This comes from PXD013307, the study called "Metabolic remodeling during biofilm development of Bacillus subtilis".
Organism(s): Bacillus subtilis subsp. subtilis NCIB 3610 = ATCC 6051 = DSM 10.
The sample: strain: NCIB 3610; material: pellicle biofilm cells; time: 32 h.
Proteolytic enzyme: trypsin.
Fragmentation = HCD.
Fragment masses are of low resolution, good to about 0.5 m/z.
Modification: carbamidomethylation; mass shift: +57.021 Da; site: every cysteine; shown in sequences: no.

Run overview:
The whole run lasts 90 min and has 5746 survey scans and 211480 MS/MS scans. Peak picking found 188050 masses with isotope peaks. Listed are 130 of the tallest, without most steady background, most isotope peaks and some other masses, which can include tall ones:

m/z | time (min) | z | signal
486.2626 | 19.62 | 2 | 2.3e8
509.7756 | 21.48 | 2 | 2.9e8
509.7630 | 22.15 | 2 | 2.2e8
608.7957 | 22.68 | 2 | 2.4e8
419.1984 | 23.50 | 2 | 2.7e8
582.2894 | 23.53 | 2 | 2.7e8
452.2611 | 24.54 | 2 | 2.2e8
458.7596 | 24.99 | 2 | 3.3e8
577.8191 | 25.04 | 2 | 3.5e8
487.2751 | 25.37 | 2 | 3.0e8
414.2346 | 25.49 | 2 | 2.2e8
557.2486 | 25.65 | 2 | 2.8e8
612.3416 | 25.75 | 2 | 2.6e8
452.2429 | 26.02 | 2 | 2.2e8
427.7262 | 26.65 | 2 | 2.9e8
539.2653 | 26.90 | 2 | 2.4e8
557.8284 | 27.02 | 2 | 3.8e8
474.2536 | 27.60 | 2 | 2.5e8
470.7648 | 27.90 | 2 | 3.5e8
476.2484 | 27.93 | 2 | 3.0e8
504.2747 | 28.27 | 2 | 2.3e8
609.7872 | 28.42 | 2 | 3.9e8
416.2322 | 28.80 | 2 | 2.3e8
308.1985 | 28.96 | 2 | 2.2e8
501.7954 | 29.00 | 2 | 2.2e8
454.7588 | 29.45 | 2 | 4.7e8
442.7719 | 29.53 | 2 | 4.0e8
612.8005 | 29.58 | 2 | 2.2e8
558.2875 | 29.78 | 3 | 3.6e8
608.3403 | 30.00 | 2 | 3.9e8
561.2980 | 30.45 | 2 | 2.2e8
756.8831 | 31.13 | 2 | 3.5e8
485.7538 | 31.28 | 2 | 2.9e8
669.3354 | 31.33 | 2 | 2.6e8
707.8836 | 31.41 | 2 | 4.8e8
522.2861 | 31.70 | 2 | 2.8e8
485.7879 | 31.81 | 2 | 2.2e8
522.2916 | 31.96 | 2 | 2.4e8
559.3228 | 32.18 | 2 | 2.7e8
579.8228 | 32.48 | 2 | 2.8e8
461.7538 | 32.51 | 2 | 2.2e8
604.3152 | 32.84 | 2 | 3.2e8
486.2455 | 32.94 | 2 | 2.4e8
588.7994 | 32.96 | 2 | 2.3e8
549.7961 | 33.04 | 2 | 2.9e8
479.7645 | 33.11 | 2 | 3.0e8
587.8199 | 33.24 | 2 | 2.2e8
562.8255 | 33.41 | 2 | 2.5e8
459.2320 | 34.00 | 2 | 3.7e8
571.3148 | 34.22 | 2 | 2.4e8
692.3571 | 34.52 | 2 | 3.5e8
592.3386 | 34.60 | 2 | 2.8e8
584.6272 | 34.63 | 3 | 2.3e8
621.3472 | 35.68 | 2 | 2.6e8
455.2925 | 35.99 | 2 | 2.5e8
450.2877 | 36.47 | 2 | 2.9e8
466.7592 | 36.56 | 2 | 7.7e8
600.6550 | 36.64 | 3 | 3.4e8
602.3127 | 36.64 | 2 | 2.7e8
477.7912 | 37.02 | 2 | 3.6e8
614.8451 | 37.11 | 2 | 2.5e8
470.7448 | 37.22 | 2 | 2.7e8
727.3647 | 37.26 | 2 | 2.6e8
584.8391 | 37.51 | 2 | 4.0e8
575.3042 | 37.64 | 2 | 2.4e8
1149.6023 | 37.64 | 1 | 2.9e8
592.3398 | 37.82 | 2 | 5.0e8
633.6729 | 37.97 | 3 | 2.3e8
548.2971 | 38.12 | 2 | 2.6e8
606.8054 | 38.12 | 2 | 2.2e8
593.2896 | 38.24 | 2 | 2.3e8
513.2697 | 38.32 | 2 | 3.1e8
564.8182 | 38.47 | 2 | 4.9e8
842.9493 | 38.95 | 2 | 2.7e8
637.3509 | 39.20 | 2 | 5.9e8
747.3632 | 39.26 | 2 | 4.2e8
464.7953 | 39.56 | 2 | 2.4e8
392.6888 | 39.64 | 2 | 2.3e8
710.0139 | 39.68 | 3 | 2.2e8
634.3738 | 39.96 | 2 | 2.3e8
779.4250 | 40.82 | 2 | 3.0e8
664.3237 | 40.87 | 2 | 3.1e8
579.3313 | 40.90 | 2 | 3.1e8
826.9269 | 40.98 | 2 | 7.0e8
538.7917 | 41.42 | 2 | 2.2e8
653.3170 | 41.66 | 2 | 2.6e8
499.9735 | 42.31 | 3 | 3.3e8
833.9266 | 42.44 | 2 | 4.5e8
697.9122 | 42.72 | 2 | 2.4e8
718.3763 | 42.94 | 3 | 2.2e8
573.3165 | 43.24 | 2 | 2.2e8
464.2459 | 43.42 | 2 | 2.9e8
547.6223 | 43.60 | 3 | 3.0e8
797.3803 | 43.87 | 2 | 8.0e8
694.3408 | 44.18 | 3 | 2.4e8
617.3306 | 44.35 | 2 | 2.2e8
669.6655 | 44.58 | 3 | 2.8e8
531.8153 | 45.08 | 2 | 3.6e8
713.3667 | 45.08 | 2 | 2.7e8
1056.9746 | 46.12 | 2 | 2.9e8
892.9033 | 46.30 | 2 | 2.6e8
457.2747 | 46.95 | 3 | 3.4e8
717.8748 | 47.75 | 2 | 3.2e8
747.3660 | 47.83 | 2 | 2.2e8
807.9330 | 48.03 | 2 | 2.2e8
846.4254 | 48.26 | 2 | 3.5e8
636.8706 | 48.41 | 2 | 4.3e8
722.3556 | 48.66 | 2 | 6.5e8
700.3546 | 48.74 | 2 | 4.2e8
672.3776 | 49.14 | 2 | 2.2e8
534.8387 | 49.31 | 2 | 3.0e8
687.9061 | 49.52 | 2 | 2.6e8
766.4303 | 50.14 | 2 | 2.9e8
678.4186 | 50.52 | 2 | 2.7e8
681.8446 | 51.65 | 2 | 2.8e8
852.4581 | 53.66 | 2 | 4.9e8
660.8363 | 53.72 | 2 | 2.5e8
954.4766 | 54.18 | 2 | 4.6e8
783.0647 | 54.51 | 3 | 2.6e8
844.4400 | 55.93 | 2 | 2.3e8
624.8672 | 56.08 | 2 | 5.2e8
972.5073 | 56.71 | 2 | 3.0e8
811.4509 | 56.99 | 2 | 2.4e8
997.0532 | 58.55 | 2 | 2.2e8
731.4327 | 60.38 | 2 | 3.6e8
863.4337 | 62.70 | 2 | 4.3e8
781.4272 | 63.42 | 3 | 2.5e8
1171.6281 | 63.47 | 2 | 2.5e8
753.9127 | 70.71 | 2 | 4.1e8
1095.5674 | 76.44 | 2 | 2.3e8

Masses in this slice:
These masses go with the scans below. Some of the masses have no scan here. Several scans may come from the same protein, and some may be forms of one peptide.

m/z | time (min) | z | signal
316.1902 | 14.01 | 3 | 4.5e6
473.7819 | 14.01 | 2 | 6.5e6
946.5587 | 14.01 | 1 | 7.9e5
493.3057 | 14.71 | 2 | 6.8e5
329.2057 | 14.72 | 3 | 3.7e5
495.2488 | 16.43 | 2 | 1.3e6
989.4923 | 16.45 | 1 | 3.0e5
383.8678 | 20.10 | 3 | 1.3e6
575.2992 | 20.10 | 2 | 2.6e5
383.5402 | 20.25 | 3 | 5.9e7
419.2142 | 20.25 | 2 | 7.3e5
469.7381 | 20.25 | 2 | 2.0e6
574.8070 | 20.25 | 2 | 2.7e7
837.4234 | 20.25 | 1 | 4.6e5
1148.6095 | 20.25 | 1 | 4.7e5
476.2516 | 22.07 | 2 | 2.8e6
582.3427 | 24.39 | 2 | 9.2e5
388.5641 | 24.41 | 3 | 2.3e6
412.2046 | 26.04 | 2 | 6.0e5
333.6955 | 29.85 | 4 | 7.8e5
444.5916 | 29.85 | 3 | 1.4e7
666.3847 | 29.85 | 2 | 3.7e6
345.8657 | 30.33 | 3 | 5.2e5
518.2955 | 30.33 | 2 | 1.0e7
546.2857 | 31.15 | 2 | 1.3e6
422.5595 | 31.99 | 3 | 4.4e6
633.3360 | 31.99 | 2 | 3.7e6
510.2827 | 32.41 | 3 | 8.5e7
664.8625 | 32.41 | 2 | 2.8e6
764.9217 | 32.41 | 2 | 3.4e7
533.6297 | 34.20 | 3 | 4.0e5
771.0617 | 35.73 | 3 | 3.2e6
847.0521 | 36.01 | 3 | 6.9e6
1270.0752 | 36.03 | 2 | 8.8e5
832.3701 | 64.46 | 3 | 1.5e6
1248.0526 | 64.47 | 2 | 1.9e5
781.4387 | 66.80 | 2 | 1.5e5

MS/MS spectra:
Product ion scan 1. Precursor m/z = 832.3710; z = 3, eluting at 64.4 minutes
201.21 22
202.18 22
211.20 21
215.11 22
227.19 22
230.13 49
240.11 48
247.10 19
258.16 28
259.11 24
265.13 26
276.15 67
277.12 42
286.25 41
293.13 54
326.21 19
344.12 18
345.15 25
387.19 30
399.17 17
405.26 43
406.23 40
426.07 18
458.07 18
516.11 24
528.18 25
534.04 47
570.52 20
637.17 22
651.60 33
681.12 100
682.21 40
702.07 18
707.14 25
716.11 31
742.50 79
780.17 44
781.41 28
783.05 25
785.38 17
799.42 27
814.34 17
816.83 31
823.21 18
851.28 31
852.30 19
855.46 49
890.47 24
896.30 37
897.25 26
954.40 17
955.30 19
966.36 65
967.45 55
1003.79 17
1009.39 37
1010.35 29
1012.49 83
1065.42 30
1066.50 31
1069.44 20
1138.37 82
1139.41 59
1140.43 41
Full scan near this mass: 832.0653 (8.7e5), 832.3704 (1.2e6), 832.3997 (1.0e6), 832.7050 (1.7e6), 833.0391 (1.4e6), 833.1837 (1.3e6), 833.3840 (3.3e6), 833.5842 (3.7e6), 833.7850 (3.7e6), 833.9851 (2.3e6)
Annotated peaks: {"y2 +KE": 276.15, "y3 +E": 405.26, "y4 +E": 534.04, "y5 +F": 681.12, "y6 +V": 780.17, "y7 +A": 851.28, "y8 +D": 966.36, "y9 +V": 1065.42, "b2 +ND": 230.13, "b3 +D": 345.15, "b6 +WDH": 783.05, "b7 +L": 896.30, "b8 +L": 1009.39, "b9 +E": 1138.37, "b10^2 +Y": 651.60, "b11^2 +E": 716.11, "b13^2 +VD": 823.21, "y2-H2O": 258.16, "y3-H2O": 387.19, "y4-H2O": 516.11, "y5 13C": 682.21, "y7 13C": 852.30, "b7 13C": 897.25, "b8 13C": 1010.35, "b9 13C": 1139.41}
Candidates, best first:
  NDDWDHLLEYEVDAVFEEKE [99%]
From: Septum site-determining protein DivIVA (divIVA, P71021)

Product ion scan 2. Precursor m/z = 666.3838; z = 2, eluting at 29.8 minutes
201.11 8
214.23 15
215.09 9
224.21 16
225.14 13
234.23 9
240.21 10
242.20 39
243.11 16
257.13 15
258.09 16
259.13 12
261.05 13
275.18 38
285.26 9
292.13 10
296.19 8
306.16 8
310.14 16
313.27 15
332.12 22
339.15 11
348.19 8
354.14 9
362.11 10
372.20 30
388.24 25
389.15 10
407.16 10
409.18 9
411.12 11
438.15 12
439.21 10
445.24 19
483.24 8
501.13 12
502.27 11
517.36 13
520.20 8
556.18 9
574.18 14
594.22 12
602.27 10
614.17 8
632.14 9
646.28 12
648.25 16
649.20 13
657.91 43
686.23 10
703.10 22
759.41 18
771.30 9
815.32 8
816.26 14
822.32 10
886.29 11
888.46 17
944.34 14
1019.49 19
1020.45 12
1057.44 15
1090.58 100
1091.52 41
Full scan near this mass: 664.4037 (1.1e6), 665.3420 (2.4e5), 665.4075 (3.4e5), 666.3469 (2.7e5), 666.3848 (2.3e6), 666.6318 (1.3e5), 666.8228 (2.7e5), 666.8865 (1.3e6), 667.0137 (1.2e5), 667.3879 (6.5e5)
Annotated peaks: {"y2 +KK": 275.18, "y3 +L": 388.24, "y4 +E": 517.36, "y5 +E": 646.28, "y6 +I": 759.41, "y7 +E": 888.46, "y8 +M": 1019.49, "y9 +A": 1090.58, "y10^2 +I": 602.27, "b2 +KI": 242.20, "b3 +A": 313.27, "b7": 815.32, "b8 +E": 944.34, "b9 +L": 1057.44, "y2-H2O": 257.13, "b2-H2O": 224.21, "b3-NH3": 296.19, "a2": 214.23, "a3": 285.26, "y3 13C": 389.15, "y8 13C": 1020.45, "y9 13C": 1091.52}
Candidates, best first:
  KIAMEIEELKK [99%]
From: Septum site-determining protein DivIVA (divIVA, P71021)

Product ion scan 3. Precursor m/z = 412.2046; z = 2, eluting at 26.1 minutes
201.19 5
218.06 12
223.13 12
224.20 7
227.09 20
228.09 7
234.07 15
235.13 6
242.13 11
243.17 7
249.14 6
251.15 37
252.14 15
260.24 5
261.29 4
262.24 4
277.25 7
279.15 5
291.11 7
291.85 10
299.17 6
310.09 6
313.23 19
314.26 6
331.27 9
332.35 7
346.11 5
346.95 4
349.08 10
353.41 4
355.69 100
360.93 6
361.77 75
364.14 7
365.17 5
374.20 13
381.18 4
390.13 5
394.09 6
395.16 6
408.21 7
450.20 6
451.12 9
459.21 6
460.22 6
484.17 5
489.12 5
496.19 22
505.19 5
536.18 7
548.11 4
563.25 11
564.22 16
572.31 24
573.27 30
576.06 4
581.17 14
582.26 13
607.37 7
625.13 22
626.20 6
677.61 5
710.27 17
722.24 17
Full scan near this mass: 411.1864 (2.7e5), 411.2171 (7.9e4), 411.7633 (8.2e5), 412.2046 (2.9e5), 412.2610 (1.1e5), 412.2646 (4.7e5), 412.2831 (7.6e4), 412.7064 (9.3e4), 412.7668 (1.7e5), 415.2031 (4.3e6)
Annotated peaks: {"y2 +AK": 218.06, "y3 +M": 349.08, "y4 +F": 496.19, "y5 +E": 625.13, "y5^2": 313.23, "y6 +P": 722.24, "y6^2": 361.77, "b3-H2O": 310.09, "y5 13C": 626.20}
Candidates, best first:
  TPEFMAK [99%]
From: Alkaline phosphatase 4 (phoA, P19406)

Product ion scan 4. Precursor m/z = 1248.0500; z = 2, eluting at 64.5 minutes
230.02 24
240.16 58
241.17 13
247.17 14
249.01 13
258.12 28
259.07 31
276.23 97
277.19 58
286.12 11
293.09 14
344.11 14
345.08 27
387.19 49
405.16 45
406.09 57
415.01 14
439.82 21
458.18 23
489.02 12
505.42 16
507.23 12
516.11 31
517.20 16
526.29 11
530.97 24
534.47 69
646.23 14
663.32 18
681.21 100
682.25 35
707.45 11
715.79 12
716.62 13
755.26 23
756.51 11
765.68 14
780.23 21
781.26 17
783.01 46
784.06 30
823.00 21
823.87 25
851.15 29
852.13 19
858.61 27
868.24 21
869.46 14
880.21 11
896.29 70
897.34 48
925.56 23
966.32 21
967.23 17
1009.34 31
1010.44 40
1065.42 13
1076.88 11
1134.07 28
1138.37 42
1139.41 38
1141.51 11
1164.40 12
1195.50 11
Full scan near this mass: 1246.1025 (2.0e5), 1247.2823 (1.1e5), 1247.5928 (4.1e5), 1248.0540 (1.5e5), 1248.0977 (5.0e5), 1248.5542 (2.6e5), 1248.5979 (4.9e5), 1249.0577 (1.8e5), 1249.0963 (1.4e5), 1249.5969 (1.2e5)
The same neutral mass as scan 1, at another charge and at about the same time. Shared peaks include scan 1's b8, b9, y2, y3, y5, y6, y8 and y9.
Annotated peaks: {"y2 +KE": 276.23, "y3 +E": 405.16, "y5 +FE": 681.21, "y6 +V": 780.23, "y8 +DA": 966.32, "y9 +V": 1065.42, "y15^2": 925.56, "b2 +ND": 230.02, "b3 +D": 345.08, "b4 +W": 530.97, "b5 +D": 646.23, "b7 +HL": 896.29, "b8 +L": 1009.34, "b9 +E": 1138.37, "y2-H2O": 258.12, "y2-NH3": 259.07, "y4-H2O": 516.11, "a6": 755.26, "a7": 868.24, "y5 13C": 682.25, "b7 13C": 897.34, "b9 13C": 1139.41}
Candidates, best first:
  NDDWDHLLEYEVDAVFEEKE [99%]
From: Septum site-determining protein DivIVA (divIVA, P71021)

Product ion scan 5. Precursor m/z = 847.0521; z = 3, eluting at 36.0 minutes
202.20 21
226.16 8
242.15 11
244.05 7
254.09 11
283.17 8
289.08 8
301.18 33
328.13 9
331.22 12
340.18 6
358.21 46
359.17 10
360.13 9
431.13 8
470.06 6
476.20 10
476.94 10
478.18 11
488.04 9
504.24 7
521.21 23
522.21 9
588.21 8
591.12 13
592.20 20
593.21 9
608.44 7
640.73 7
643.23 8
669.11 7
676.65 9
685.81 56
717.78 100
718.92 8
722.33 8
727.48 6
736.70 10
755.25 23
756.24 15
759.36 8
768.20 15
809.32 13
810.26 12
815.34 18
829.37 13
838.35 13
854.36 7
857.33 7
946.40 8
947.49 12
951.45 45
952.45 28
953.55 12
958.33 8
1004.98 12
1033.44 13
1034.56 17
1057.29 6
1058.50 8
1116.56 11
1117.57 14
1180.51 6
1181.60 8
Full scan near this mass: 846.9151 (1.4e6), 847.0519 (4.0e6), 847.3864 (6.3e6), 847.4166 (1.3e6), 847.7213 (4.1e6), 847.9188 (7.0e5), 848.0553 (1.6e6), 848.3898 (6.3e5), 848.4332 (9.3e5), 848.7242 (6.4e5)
Annotated peaks: {"y3 +PGK": 301.18, "y4 +G": 358.21, "y5 +Y": 521.21, "y6 +A": 592.20, "y7 +Y": 755.25, "y8 +V": 854.36, "y9 +P": 951.45, "y9^2": 476.20, "b3 +SNS": 289.08, "b11^2": 588.21, "y3-H2O": 283.17, "y4-H2O": 340.18, "b4-H2O": 328.13, "y4 13C": 359.17, "y5 13C": 522.21, "y6 13C": 593.21, "y9 13C": 952.45}
Candidates, best first:
  SNSGWTSTDHTGEEVPVYAYGPGK [90%]
From: Alkaline phosphatase 4 (phoA, P19406)

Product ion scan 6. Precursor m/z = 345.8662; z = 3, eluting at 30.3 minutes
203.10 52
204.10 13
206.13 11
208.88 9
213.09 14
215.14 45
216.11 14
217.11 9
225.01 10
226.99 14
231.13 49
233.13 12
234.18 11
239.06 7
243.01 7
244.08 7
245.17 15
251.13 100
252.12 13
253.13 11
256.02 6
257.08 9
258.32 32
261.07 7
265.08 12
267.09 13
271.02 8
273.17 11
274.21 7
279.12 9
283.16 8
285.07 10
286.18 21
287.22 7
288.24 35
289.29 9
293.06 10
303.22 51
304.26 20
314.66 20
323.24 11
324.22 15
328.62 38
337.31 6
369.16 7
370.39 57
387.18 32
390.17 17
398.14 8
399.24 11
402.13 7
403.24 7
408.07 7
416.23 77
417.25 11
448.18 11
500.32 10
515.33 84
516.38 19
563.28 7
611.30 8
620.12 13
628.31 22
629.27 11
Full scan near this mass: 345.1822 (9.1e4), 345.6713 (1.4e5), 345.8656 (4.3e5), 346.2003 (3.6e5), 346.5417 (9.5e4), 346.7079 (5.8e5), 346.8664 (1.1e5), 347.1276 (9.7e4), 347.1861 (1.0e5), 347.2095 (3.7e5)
Annotated peaks: {"y2 +RK": 303.22, "y3 +L": 416.23, "y4 +V": 515.33, "y4^2": 258.32, "y5 +I": 628.31, "y5^2": 314.66, "b2 +DY": 279.12, "b3 +E": 408.07, "b5 +IV": 620.12, "a2": 251.13, "y3 13C": 417.25, "y4 13C": 516.38, "y5 13C": 629.27}
Candidates, best first:
  DYEIVLRK [95%]
From: Septum site-determining protein DivIVA (divIVA, P71021)

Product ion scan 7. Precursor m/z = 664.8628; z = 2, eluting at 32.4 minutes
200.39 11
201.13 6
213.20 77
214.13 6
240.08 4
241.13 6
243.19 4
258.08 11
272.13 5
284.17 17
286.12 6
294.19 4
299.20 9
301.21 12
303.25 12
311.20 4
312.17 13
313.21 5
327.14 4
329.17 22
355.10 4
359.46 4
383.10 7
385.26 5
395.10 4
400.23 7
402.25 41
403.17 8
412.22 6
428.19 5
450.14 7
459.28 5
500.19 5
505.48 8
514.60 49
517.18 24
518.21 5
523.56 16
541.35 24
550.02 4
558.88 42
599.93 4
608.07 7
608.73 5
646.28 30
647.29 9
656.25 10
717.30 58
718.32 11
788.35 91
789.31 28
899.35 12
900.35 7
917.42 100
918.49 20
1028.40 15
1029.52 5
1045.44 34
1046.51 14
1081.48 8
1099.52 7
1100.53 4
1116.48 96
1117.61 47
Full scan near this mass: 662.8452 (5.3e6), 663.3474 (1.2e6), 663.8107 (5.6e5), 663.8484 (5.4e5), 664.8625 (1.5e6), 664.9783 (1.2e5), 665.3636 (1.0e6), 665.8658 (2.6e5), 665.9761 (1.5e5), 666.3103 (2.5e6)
Annotated peaks: {"y2 +KR": 303.25, "y3 +V": 402.25, "y4 +D": 517.18, "y5 +E": 646.28, "y6 +A": 717.30, "y7 +A": 788.35, "y8 +E": 917.42, "y8^2": 459.28, "y9 +Q": 1045.44, "y9^2": 523.56, "y10 +A": 1116.48, "y10^2": 558.88, "b2 +LV": 213.20, "b3 +A": 284.17, "b4 +Q": 412.22, "b5 +E": 541.35, "y2-NH3": 286.12, "y3-NH3": 385.26, "y4-NH3": 500.19, "y9-NH3": 1028.40, "y10-NH3": 1099.52, "b4-NH3": 395.10, "y8-H2O or a9": 899.35, "y3 13C": 403.17, "y4 13C": 518.21, "y5 13C": 647.29, "y6 13C": 718.32, "y7 13C": 789.31, "y8 13C": 918.49, "y9-NH3 13C": 1029.52, "y9 13C": 1046.51, "y10-NH3 13C": 1100.53, "y10 13C": 1117.61}
Candidates, best first:
  LVAQEAAEDVKR [99%]
From: Septum site-determining protein DivIVA (divIVA, P71021)

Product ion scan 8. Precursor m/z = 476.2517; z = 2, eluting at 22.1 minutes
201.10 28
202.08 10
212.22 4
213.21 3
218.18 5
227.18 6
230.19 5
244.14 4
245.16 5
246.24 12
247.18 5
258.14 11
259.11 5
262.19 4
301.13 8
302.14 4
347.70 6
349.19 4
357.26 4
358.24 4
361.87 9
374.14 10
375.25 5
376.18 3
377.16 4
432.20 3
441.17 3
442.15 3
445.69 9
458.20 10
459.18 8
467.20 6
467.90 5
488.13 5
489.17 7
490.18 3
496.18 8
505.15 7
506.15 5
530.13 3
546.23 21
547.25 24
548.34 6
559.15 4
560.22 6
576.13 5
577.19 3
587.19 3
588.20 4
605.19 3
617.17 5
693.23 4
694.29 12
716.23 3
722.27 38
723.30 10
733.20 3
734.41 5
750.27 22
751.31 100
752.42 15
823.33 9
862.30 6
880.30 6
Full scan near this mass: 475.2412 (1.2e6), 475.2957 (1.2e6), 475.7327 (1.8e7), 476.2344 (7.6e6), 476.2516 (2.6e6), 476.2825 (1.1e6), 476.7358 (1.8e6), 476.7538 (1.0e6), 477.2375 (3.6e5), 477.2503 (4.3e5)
Against scan 3, the neutral mass is about 128.09 Da heavier. Recurring here: that scan's y2, y3, y4, y6 and y6^2.
Annotated peaks: {"y2 +AK": 218.18, "y3 +M": 349.19, "y4 +F": 496.18, "y6 +PE": 722.27, "y6^2": 361.87, "y7 +T": 823.33, "b2 +KT": 230.19, "b6": 734.41, "y2-NH3": 201.10, "b2-H2O": 212.22, "b6-H2O": 716.23, "y6 13C": 723.30}
Candidates, best first:
  KTPEFMAK [95%]
From: Alkaline phosphatase 4 (phoA, P19406)

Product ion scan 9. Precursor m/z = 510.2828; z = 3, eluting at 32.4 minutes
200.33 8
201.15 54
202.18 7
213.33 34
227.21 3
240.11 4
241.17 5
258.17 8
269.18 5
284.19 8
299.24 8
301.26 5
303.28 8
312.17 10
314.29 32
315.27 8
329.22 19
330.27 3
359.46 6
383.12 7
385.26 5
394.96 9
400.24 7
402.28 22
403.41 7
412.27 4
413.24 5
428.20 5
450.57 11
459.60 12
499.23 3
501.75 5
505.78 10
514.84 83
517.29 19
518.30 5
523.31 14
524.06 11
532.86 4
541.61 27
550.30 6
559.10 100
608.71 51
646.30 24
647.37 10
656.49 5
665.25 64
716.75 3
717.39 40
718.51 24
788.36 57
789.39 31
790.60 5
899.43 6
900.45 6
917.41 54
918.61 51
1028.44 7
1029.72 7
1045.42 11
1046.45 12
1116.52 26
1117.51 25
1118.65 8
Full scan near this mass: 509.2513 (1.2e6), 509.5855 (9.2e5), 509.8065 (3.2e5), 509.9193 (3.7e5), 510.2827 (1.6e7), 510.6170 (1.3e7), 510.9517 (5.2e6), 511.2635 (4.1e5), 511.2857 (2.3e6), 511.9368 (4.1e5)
Compared with scan 7, the neutral mass is about 200.12 Da heavier. The two peak together, so the shorter may have broken off the longer in the ion source. Shared peaks include that scan's y6, y7, y8, y8^2, y9, y9^2, y10 and y10^2. Shifted by that mass: that scan's b2 to 413.24 (b4 here).
Annotated peaks: {"y2 +KR": 303.28, "y3 +V": 402.28, "y4 +D": 517.29, "y5 +E": 646.30, "y6 +A": 717.39, "y7 +A": 788.36, "y7^2": 394.96, "y8 +E": 917.41, "y8^2": 459.60, "y9 +Q": 1045.42, "y9^2": 523.31, "y10 +A": 1116.52, "y10^2": 559.10, "y11^2 +V": 608.71, "y12^2 +L": 665.25, "b2 +SI": 201.15, "b3 +L": 314.29, "b4 +V": 413.24, "y4-H2O": 499.23, "y8-H2O": 899.43, "y9-NH3": 1028.44, "y3 13C": 403.41, "y4 13C": 518.30, "y5 13C": 647.37, "y6 13C": 718.51, "y7 13C": 789.39}
Candidates, best first:
  SILVAQEAAEDVKR [99%]
From: Septum site-determining protein DivIVA (divIVA, P71021)

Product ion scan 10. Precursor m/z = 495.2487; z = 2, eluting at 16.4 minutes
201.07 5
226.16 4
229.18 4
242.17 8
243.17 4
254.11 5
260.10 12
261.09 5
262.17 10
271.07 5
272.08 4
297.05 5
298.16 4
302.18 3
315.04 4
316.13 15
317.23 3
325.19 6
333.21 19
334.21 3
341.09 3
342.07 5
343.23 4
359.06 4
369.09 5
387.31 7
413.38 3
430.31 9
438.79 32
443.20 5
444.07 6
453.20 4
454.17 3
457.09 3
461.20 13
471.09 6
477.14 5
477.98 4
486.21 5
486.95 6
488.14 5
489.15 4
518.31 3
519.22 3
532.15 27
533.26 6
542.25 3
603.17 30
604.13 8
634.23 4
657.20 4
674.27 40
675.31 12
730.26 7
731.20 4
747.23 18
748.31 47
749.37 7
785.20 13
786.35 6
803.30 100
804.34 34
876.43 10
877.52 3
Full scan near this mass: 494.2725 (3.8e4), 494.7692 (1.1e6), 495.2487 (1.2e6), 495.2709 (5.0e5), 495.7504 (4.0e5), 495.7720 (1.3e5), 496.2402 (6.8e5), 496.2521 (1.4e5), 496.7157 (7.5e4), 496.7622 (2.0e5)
Annotated peaks: {"y2 +DK": 262.17, "y3 +A": 333.21, "y4 +Q": 461.20, "y5 +A": 532.15, "y6 +A": 603.17, "y7 +A": 674.27, "y8 +E": 803.30, "b3 +SVE": 316.13, "y8-H2O": 785.20, "b4-H2O": 369.09, "y5 13C": 533.26, "y6 13C": 604.13, "y7 13C": 675.31, "y8 13C": 804.34}
Candidates, best first:
  SVEAAAQADK [99%]
From: Alkaline phosphatase 4 (phoA, P19406)

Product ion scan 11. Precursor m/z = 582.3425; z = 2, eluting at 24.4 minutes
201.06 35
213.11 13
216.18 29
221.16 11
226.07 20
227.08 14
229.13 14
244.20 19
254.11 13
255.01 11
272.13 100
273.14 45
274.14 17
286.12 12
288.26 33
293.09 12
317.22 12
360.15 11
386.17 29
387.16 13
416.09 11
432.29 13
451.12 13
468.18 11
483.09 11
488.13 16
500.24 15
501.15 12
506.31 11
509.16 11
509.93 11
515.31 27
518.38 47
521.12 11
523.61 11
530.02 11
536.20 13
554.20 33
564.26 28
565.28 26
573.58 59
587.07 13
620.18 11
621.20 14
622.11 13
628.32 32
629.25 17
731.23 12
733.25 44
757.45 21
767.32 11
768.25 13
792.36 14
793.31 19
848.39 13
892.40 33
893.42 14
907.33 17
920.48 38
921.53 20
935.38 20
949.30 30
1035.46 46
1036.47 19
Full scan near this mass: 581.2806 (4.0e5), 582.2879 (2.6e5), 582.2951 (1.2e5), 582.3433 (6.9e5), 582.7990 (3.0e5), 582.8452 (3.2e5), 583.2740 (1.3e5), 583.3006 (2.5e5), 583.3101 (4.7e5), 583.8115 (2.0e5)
Relative to scan 6, the neutral mass is about 128.09 Da heavier. Recurring here: that scan's y3, y4 and y5. Moved by the same mass: scan 6's b3 to 536.20 (b4 here).
Annotated peaks: {"y3 +LRK": 416.09, "y4 +V": 515.31, "y5 +I": 628.32, "y6 +E": 757.45, "y7 +Y": 920.48, "y8 +D": 1035.46, "y8^2": 518.38, "b2 +KD": 244.20, "b4 +YE": 536.20, "y2-NH3": 286.12, "b2-H2O": 226.07, "precursor-H2O^2": 573.58, "y5 13C": 629.25, "y7 13C": 921.53, "y8 13C": 1036.47}
Candidates, best first:
  KDYEIVLRK [99%]
From: Septum site-determining protein DivIVA (divIVA, P71021)

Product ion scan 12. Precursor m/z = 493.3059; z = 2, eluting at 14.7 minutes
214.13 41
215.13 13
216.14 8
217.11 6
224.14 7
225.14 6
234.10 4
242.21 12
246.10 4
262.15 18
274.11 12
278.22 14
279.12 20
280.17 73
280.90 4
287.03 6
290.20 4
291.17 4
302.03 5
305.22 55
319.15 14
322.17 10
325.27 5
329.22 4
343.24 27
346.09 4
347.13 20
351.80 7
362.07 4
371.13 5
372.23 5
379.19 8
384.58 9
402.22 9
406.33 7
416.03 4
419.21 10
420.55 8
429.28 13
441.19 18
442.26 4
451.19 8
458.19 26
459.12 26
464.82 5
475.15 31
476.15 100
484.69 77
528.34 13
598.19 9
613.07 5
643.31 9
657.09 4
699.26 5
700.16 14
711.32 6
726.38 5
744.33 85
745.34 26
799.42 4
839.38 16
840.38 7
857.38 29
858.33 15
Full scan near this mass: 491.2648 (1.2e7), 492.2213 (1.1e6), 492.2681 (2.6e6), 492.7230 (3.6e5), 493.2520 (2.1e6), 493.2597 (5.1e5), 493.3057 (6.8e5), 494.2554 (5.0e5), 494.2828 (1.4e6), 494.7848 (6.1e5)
Annotated peaks: {"y2 +VK": 246.10, "y3 +P": 343.24, "y5 +GK": 528.34, "y7 +SE": 744.33, "y8 +I": 857.38, "y8^2": 429.28, "b2 +KI": 242.21, "b4 +SE": 458.19, "b6 +GK": 643.31, "b8 +PV": 839.38, "y7-H2O": 726.38, "b2-H2O": 224.14, "b4-NH3": 441.19, "a2": 214.13, "precursor-H2O^2": 484.69, "b4-NH3 13C": 442.26, "y7 13C": 745.34, "y8 13C": 858.33}
Candidates, best first:
  KISEGKPVK [99%]
From: Alkaline phosphatase 4 (phoA, P19406)

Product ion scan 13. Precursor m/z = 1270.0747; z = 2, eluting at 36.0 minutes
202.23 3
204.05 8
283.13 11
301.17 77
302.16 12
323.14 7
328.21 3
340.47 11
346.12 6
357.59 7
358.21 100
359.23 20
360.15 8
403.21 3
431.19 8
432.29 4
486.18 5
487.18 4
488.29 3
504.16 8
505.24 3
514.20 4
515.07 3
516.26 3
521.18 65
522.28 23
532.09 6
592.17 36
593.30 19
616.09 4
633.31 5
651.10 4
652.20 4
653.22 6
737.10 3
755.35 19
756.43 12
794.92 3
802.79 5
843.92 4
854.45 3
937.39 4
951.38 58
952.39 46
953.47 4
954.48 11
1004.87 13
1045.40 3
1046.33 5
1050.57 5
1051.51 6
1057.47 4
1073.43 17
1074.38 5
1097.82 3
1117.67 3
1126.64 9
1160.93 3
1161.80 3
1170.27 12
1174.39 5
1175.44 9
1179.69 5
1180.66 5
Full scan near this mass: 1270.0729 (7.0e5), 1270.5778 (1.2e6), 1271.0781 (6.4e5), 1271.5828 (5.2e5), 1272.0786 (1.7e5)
The same neutral mass as scan 5, at another charge and at about the same time. Shared peaks include scan 5's y3, y4, y5, y6, y7, y8 and y9.
Annotated peaks: {"y2 +GK": 204.05, "y3 +P": 301.17, "y4 +G": 358.21, "y5 +Y": 521.18, "y6 +A": 592.17, "y7 +Y": 755.35, "y8 +V": 854.45, "y9 +P": 951.38, "y10 +V": 1050.57, "y11 +E": 1179.69, "y19^2": 1004.87, "b4": 346.12, "b5 +W": 532.09, "b6 +T": 633.31, "b10": 1073.43, "b11 +T": 1174.39, "y3-H2O": 283.13, "b4-H2O": 328.21, "b5-H2O": 514.20, "a10": 1045.40, "a5 or y5-NH3": 504.16, "y4 13C": 359.23, "y5 13C": 522.28, "y7 13C": 756.43, "b10 13C": 1074.38}
Candidates, best first:
  SNSGWTSTDHTGEEVPVYAYGPGK [99%]
From: Alkaline phosphatase 4 (phoA, P19406)

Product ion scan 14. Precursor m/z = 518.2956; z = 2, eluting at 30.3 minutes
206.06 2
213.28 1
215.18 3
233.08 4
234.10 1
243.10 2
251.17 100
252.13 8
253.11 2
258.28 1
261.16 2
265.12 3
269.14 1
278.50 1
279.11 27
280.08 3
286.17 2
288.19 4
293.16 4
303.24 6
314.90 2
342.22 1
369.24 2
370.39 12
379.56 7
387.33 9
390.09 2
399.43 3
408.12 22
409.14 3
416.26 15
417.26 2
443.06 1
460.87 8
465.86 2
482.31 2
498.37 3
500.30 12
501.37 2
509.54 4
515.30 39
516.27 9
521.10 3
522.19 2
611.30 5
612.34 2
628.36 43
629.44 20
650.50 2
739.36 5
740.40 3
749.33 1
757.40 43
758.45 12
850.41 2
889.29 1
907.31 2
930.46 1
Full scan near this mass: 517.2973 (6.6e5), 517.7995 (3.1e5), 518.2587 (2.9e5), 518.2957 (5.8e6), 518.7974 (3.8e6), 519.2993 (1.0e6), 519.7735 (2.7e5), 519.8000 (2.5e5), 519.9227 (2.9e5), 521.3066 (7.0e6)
Same neutral mass as scan 6, at another charge and at about the same time. The peaks in common include that scan's b2, b3, y2, y3, y4, y5 and y5^2.
Annotated peaks: {"y2 +RK": 303.24, "y3 +L": 416.26, "y4 +V": 515.30, "y5 +I": 628.36, "y5^2": 314.90, "y6 +E": 757.40, "y7^2 +Y": 460.87, "b2 +DY": 279.11, "b3 +E": 408.12, "b4 +I": 521.10, "y2-NH3": 286.17, "y4-NH3": 498.37, "y5-NH3": 611.30, "y6-H2O": 739.36, "y6-H2O^2": 370.39, "a2": 251.17, "b3 13C": 409.14, "y3 13C": 417.26, "y4 13C": 516.27, "y5-NH3 13C": 612.34, "y5 13C": 629.44, "y6 13C": 758.45}
Candidates, best first:
  DYEIVLRK [99%]
From: Septum site-determining protein DivIVA (divIVA, P71021)

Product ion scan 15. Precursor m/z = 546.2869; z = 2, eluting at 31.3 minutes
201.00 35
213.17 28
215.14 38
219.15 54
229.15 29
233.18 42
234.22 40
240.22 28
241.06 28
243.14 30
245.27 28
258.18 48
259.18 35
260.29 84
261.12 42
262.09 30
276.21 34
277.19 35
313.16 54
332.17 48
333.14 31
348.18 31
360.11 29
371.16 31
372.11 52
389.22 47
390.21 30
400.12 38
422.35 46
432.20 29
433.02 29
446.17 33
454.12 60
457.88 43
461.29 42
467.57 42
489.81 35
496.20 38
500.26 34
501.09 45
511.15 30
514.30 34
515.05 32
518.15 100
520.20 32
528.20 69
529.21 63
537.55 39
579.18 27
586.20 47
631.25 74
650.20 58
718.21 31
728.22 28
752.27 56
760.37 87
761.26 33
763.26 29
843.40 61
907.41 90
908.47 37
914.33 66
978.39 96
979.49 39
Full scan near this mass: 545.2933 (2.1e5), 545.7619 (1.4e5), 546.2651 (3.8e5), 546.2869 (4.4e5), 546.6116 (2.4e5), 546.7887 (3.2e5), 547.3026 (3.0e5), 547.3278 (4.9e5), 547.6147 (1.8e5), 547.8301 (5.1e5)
Annotated peaks: {"y2 +LK": 260.29, "y3 +E": 389.22, "y4 +E": 518.15, "y5 +I": 631.25, "y6 +E": 760.37, "y7 +M(+15.99)": 907.41, "y8 +A": 978.39, "y8^2": 489.81, "b3 +IAM(+15.99)": 332.17, "b4 +E": 461.29, "y2-NH3": 243.14, "precursor-H2O^2": 537.55, "y6 13C": 761.26, "y7 13C": 908.47, "y8 13C": 979.49}
Candidates, best first:
  IAM(+15.99)EIEELK [99%]
From: Septum site-determining protein DivIVA (divIVA, P71021)

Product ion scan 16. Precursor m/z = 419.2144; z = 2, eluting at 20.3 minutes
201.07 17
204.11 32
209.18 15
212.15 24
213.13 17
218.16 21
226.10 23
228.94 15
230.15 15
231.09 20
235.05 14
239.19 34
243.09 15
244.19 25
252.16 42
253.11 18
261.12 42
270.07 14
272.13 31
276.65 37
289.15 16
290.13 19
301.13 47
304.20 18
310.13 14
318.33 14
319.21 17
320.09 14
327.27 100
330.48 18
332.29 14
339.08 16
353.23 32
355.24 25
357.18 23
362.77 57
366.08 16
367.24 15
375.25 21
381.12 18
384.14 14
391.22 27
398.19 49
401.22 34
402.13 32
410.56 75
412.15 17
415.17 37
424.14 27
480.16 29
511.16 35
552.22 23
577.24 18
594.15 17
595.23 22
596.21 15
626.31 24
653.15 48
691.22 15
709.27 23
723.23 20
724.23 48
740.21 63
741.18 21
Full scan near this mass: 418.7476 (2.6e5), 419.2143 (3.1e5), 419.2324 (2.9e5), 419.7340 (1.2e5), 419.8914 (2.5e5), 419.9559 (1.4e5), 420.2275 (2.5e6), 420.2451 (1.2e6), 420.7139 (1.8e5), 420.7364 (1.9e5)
Annotated peaks: {"y2 +NK": 261.12, "y3 +H": 398.19, "y4 +I": 511.16, "y5 +D": 626.31, "y6 +N": 740.21, "b2 +PN": 212.15, "b3 +D": 327.27, "b5 +IH": 577.24, "b6 +N": 691.22, "y2-H2O": 243.09, "y3-NH3": 381.12, "b3-NH3": 310.13, "precursor-H2O^2": 410.56, "y6 13C": 741.18}
Candidates, best first:
  PNDIHNK [99%]
From: Septum site-determining protein DivIVA (divIVA, P71021)

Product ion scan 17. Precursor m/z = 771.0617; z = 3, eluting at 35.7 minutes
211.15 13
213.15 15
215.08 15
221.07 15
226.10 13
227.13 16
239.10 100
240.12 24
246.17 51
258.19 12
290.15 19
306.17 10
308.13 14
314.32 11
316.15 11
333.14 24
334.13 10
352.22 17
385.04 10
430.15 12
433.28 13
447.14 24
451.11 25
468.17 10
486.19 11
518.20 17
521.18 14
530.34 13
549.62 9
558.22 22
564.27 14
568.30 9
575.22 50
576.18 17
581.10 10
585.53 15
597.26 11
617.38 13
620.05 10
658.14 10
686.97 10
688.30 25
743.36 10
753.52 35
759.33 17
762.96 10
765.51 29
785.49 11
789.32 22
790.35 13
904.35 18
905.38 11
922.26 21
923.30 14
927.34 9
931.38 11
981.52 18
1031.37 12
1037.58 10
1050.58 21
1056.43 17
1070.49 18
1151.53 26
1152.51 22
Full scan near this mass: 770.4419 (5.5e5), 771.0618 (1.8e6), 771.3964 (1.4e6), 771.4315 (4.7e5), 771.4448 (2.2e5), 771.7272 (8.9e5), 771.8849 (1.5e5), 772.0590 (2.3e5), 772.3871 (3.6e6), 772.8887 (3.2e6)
Annotated peaks: {"y3 +GEK": 333.14, "y4 +N": 447.14, "y5 +A": 518.20, "y6 +G": 575.22, "y7 +I": 688.30, "y8 +T": 789.32, "y11 +GGF": 1050.58, "y12 +T": 1151.53, "y19^2": 931.38, "b2 +HT": 239.10, "b3 +L": 352.22, "b4^2 +V": 226.10, "b5 +I": 564.27, "b10^2": 530.34, "b11^2 +T": 581.10, "y4-NH3": 430.15, "y6-NH3": 558.22, "b2-H2O": 221.07, "a2": 211.15, "y8 13C": 790.35, "y12 13C": 1152.51}
Candidates, best first:
  HTLVIATADHTTGGFTIGANGEK [99%]
From: Alkaline phosphatase 4 (phoA, P19406)

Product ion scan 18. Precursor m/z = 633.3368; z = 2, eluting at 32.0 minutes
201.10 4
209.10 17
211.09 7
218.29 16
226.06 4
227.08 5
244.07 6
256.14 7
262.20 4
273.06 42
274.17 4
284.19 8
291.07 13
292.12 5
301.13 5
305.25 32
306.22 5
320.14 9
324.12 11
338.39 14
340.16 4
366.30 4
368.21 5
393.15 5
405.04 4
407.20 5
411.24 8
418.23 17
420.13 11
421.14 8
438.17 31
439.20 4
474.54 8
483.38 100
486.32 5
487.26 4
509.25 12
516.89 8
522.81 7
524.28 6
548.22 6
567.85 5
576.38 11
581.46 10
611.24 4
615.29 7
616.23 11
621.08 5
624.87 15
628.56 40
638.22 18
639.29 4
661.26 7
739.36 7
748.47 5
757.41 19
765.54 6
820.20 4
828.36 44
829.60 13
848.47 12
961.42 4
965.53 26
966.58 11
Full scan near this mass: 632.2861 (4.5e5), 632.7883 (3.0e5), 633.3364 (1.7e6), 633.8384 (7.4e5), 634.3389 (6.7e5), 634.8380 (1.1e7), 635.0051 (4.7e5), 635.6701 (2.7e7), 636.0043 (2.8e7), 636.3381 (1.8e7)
Annotated peaks: {"y2 +AK": 218.29, "y3 +S": 305.25, "y4 +L": 418.23, "y6 +PI": 628.56, "y7 +E": 757.41, "y8 +A": 828.36, "y9 +H": 965.53, "y9^2": 483.38, "y10^2 +W": 576.38, "b2 +NW": 301.13, "b3 +H": 438.17, "b4 +A": 509.25, "b5 +E": 638.22, "b7 +PI": 848.47, "b8 +L": 961.42, "y2-NH3": 201.10, "y7-H2O": 739.36, "b2-NH3": 284.19, "b3-H2O": 420.13, "a2": 273.06, "b3 13C": 439.20, "b5 13C": 639.29, "y9 13C": 966.58}
Candidates, best first:
  NWHAEPILSAK [99%]
From: Alkaline phosphatase 4 (phoA, P19406)

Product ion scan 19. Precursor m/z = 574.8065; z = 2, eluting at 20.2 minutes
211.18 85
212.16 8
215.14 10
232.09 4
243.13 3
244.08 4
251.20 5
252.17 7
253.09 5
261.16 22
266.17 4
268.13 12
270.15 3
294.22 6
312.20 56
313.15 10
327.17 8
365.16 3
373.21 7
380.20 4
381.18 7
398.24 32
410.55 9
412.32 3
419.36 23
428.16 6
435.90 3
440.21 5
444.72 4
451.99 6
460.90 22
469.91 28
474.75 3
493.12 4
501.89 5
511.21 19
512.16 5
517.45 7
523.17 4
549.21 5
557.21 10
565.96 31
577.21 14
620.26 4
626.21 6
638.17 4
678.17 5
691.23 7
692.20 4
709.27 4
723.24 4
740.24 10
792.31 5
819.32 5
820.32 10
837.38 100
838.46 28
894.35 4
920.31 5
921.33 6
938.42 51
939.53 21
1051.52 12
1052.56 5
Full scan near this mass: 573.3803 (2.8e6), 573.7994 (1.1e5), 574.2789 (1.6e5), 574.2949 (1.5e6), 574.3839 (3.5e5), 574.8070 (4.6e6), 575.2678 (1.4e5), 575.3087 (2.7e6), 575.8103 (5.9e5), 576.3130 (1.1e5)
Compared with scan 16, this peptide measures about 311.18 Da heavier. The two peak together, so the shorter may have broken off the longer in the ion source. Recurring here: that scan's y2, y3, y4, y5 and y6. Shifted by that mass: scan 16's b2 to 523.17 (b5 here).
Annotated peaks: {"y2 +NK": 261.16, "y3 +H": 398.24, "y4 +I": 511.21, "y5 +D": 626.21, "y6 +N": 740.24, "y7 +P": 837.38, "y7^2": 419.36, "y8 +T": 938.42, "y8^2": 469.91, "y9 +L": 1051.52, "b2 +PL": 211.18, "b3 +T": 312.20, "b5 +PN": 523.17, "y2-H2O": 243.13, "y2-NH3": 244.08, "y3-H2O": 380.20, "y7-H2O": 819.32, "y7-NH3": 820.32, "y8-NH3": 921.33, "y8-H2O^2": 460.90, "b3-H2O": 294.22, "b6-H2O": 620.26, "precursor-H2O^2": 565.96, "y4 13C": 512.16, "y7 13C": 838.46, "y8 13C": 939.53, "y9 13C": 1052.56}
Candidates, best first:
  PLTPNDIHNK [99%]
From: Septum site-determining protein DivIVA (divIVA, P71021)

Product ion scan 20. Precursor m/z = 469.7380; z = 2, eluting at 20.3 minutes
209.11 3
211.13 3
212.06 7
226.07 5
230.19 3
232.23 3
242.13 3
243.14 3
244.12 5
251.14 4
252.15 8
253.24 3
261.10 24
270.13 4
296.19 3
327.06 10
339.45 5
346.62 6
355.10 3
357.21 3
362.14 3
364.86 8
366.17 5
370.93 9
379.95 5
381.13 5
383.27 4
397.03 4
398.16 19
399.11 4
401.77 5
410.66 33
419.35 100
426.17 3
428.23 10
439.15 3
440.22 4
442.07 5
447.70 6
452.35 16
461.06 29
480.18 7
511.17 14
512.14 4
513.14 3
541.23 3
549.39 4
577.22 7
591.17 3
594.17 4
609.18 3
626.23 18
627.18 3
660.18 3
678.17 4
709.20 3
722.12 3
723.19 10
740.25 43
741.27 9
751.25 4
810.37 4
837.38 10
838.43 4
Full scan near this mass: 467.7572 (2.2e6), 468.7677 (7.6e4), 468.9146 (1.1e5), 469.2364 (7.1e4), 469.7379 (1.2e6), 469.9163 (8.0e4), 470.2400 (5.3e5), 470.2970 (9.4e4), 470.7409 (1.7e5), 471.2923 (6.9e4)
Against scan 16, this peptide measures about 101.05 Da heavier. The two peak together, so the shorter may have broken off the longer in the ion source. Shared peaks include that scan's y2, y3, y4, y5 and y6. Moved by the same mass: that scan's b3 to 428.23 (b4 here), b5 to 678.17 (b6 here).
Annotated peaks: {"y2 +NK": 261.10, "y3 +H": 398.16, "y4 +I": 511.17, "y5 +D": 626.23, "y6 +N": 740.25, "y6^2": 370.93, "y7 +P": 837.38, "y7^2": 419.35, "b4": 428.23, "b5 +I": 541.23, "b6 +H": 678.17, "y2-H2O": 243.14, "y2-NH3": 244.12, "y3-NH3": 381.13, "y6-NH3": 723.19, "b3-NH3": 296.19, "b6-H2O": 660.18, "y3 13C": 399.11, "y4 13C": 512.14, "y5 13C": 627.18, "y6 13C": 741.27, "y7 13C": 838.43}
Candidates, best first:
  TPNDIHNK [99%]
From: Septum site-determining protein DivIVA (divIVA, P71021)

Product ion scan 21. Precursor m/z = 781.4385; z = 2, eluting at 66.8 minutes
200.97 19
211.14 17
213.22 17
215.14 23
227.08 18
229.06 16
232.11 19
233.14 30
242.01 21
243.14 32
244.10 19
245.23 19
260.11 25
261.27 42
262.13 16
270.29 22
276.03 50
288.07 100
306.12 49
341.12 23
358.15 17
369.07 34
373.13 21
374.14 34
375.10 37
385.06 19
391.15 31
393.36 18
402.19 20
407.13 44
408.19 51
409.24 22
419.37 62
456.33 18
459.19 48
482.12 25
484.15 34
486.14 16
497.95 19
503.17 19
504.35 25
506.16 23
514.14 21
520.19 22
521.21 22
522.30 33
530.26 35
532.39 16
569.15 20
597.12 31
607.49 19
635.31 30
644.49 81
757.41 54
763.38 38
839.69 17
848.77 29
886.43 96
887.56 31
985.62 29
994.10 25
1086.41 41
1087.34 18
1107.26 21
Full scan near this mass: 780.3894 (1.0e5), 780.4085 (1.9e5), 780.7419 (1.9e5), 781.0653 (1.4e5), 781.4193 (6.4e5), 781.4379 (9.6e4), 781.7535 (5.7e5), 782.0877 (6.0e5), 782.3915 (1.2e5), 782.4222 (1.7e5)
Annotated peaks: {"y2 +LK": 260.11, "y3 +L": 373.13, "y9^2": 522.30, "b2 +FQ": 276.03, "b3 +M": 407.13, "b4 +L": 520.19, "b4-NH3": 503.17}
Candidates, best first:
  FQMLIEAQLDLLK [90%]
From: Septum site-determining protein DivIVA (divIVA, P71021)

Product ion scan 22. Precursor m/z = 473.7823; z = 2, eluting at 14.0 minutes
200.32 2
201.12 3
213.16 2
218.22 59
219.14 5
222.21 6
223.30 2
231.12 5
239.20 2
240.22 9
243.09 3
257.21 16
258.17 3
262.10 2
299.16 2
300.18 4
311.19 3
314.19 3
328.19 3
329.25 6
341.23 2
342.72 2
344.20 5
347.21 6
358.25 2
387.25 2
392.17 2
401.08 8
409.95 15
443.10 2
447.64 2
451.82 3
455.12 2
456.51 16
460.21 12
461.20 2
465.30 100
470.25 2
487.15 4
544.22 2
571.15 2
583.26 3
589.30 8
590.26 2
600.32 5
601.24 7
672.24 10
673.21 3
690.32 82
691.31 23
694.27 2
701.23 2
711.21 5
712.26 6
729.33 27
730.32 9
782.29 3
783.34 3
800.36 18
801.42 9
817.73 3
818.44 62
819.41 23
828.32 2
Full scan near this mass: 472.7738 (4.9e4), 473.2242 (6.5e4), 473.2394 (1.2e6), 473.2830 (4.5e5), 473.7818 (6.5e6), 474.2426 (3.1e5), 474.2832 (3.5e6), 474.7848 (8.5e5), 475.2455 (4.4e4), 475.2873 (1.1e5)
Annotated peaks: {"y2 +AK": 218.22, "y3 +E": 347.21, "y4 +L": 460.21, "y5 +E": 589.30, "y6 +T": 690.32, "y7 +K": 818.44, "y7^2": 409.95, "b2 +KK": 257.21, "b3 +T": 358.25, "b5 +EL": 600.32, "b6 +E": 729.33, "b7 +A": 800.36, "y2-NH3": 201.12, "y3-H2O": 329.25, "y6-H2O": 672.24, "b2-H2O": 239.20, "b2-NH3": 240.22, "b3-NH3": 341.23, "b4-NH3": 470.25, "b5-NH3": 583.26, "b7-NH3": 783.34, "y4 13C": 461.20, "y5 13C": 590.26, "y6-H2O 13C": 673.21, "y6 13C": 691.31, "b6 13C": 730.32, "y7 13C": 819.41}
Candidates, best first:
  KKTELEAK [99%]
From: Septum site-determining protein DivIVA (divIVA, P71021)

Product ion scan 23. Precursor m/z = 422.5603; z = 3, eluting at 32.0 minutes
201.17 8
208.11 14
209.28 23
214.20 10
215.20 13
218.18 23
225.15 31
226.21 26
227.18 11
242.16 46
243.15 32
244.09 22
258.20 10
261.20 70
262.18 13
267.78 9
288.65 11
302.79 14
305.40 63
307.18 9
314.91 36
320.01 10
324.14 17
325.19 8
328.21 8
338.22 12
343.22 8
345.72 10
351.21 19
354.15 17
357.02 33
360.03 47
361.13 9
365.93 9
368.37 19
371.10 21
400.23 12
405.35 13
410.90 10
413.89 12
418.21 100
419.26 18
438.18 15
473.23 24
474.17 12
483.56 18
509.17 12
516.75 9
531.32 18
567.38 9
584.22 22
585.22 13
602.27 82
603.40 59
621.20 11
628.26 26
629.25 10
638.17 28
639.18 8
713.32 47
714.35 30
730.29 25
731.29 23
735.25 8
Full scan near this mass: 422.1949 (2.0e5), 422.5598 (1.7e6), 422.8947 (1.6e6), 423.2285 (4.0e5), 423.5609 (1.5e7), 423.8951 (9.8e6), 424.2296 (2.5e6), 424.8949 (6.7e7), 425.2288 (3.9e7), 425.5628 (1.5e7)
Same neutral mass as scan 18, in a different charge state and at about the same time. The peaks in common include scan 18's b3, b4, b5, y2, y4, y6 and y9^2.
Annotated peaks: {"y2 +AK": 218.18, "y4 +LS": 418.21, "y5 +I": 531.32, "y6 +P": 628.26, "y6^2": 314.91, "y9^2 +HAE": 483.56, "b3 +NWH": 438.18, "b4 +A": 509.17, "b5 +E": 638.17, "b6 +P": 735.25, "b6^2": 368.37, "y2-NH3": 201.17, "y4-H2O": 400.23, "y4 13C": 419.26, "y6 13C": 629.25, "b5 13C": 639.18}
Candidates, best first:
  NWHAEPILSAK [99%]
From: Alkaline phosphatase 4 (phoA, P19406)

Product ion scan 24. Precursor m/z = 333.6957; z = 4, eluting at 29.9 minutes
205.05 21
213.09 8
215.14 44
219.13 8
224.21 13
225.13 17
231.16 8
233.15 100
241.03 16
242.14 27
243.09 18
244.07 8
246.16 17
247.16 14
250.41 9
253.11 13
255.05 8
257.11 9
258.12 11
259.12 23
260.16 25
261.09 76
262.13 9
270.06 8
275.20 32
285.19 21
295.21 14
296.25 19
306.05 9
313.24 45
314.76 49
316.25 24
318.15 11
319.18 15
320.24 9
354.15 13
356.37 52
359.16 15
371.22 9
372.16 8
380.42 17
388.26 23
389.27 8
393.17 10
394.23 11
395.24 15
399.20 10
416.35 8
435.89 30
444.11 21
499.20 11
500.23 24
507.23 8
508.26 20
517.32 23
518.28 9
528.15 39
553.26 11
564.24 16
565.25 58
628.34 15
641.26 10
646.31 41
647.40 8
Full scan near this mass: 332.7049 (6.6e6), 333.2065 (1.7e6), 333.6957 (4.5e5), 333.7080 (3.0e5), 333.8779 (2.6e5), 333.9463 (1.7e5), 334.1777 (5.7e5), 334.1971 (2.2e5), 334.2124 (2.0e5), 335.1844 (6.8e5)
Same neutral mass as scan 2, at another charge and at about the same time. Recurring here: that scan's b2, b3, y2, y3, y4 and y5.
Annotated peaks: {"y2 +KK": 275.20, "y3 +L": 388.26, "y4 +E": 517.32, "y5 +E": 646.31, "y6^2 +I": 380.42, "b2 +KI": 242.14, "b3 +A": 313.24, "y2-NH3": 258.12, "b2-NH3": 225.13, "b3-H2O": 295.21, "a3": 285.19, "y3-NH3 or y6-H2O^2": 371.22, "y3 13C": 389.27, "y4 13C": 518.28, "y5 13C": 647.40}
Candidates, best first:
  KIAMEIEELKK [99%]
From: Septum site-determining protein DivIVA (divIVA, P71021)

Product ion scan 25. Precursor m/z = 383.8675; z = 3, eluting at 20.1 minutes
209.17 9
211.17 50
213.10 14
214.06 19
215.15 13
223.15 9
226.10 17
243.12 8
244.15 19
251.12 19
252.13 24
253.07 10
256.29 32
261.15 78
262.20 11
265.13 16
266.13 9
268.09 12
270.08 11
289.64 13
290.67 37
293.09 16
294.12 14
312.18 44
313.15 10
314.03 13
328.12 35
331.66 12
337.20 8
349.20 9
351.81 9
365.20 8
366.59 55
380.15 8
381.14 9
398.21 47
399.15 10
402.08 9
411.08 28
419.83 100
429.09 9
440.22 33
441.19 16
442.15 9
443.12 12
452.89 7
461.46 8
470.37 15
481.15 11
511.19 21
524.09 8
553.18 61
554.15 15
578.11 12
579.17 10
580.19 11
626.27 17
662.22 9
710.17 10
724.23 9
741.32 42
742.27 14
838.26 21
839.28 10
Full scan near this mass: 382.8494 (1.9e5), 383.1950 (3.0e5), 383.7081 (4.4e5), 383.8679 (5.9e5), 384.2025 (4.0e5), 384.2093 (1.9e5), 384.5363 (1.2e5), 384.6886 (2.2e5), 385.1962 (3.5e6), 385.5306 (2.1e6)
Against scan 19, the neutral mass is about 0.98 Da heavier. The peaks in common include that scan's b2, b3, y2, y3, y4, y5, y7^2 and y8^2.
Annotated peaks: {"y2 +NK": 261.15, "y3 +H": 398.21, "y4 +I": 511.19, "y4^2": 256.29, "y5 +D": 626.27, "y6 +N(+0.98)": 741.32, "y7^2 +P": 419.83, "y8^2 +T": 470.37, "b2 +PL": 211.17, "b3 +T": 312.18, "b5 +PN(+0.98)": 524.09, "y2-H2O": 243.12, "y2-NH3": 244.15, "y3-H2O": 380.15, "y8-H2O^2": 461.46, "y3 13C": 399.15, "y6 13C": 742.27}
Candidates, best first:
  PLTPN(+0.98)DIHNK [98%]
From: Septum site-determining protein DivIVA (divIVA, P71021)

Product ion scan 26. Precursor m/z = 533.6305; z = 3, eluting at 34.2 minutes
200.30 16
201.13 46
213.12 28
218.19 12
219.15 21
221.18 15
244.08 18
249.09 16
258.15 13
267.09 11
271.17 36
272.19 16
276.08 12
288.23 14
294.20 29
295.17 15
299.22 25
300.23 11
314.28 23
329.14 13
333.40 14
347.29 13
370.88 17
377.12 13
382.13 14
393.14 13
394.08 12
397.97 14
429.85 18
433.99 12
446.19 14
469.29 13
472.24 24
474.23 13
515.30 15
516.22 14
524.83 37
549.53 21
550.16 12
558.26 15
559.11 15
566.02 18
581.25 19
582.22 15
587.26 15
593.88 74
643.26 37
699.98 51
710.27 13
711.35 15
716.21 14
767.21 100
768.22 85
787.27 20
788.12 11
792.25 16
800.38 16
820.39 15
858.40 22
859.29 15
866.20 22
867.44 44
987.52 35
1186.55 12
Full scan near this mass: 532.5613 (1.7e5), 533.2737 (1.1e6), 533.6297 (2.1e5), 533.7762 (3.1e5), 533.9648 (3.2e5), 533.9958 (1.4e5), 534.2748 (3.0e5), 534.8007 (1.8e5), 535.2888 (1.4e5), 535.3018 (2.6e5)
Annotated peaks: none made
Candidates, best first: unidentified

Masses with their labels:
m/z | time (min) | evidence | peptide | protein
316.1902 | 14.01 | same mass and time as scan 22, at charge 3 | KKTELEAK | divIVA
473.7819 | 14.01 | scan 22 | KKTELEAK | divIVA
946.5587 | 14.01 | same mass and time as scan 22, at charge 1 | KKTELEAK | divIVA
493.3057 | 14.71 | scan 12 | KISEGKPVK | phoA
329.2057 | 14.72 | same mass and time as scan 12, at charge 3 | KISEGKPVK | phoA
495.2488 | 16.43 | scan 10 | SVEAAAQADK | phoA
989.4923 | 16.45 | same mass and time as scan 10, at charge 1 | SVEAAAQADK | phoA
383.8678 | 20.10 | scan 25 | PLTPN(+0.98)DIHNK | divIVA
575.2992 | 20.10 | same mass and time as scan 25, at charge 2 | PLTPN(+0.98)DIHNK | divIVA
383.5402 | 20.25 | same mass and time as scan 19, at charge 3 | PLTPNDIHNK | divIVA
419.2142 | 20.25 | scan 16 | PNDIHNK | divIVA
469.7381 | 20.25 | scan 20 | TPNDIHNK | divIVA
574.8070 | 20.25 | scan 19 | PLTPNDIHNK | divIVA
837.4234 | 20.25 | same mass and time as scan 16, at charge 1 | PNDIHNK | divIVA
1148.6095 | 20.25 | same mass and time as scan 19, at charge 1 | PLTPNDIHNK | divIVA
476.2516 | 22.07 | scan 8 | KTPEFMAK | phoA
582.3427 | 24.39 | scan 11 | KDYEIVLRK | divIVA
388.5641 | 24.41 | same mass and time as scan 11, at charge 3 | KDYEIVLRK | divIVA
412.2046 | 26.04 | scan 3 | TPEFMAK | phoA
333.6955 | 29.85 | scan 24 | KIAMEIEELKK | divIVA
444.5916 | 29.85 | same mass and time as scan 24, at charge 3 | KIAMEIEELKK | divIVA
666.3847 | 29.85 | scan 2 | KIAMEIEELKK | divIVA
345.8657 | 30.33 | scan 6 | DYEIVLRK | divIVA
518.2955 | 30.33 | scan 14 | DYEIVLRK | divIVA
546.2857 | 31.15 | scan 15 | IAM(+15.99)EIEELK | divIVA
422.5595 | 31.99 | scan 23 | NWHAEPILSAK | phoA
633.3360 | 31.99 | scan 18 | NWHAEPILSAK | phoA
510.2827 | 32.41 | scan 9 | SILVAQEAAEDVKR | divIVA
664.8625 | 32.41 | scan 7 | LVAQEAAEDVKR | divIVA
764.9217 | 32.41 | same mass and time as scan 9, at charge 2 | SILVAQEAAEDVKR | divIVA
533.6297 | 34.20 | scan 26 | no label | -
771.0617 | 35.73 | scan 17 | HTLVIATADHTTGGFTIGANGEK | phoA
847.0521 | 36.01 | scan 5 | SNSGWTSTDHTGEEVPVYAYGPGK | phoA
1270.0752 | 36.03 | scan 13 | SNSGWTSTDHTGEEVPVYAYGPGK | phoA
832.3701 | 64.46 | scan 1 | NDDWDHLLEYEVDAVFEEKE | divIVA
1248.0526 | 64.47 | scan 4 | NDDWDHLLEYEVDAVFEEKE | divIVA
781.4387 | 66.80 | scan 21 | FQMLIEAQLDLLK | divIVA

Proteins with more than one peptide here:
- Scans 1, 2, 4, 6, 7, 9, 11, 14, 15, 16, 19, 20, 21, 22, 24 and 25: 12 peptides of Septum site-determining protein DivIVA (divIVA, P71021). These scans cover residues 2-11, 34-49, 70-83, 113-123 and 132-164 of its 164 residues.
- Scans 3, 5, 8, 10, 12, 13, 17, 18 and 23: 7 peptides of Alkaline phosphatase 4 (phoA, P19406). These scans cover residues 321-371, 389-398 and 414-437 of its 461 residues.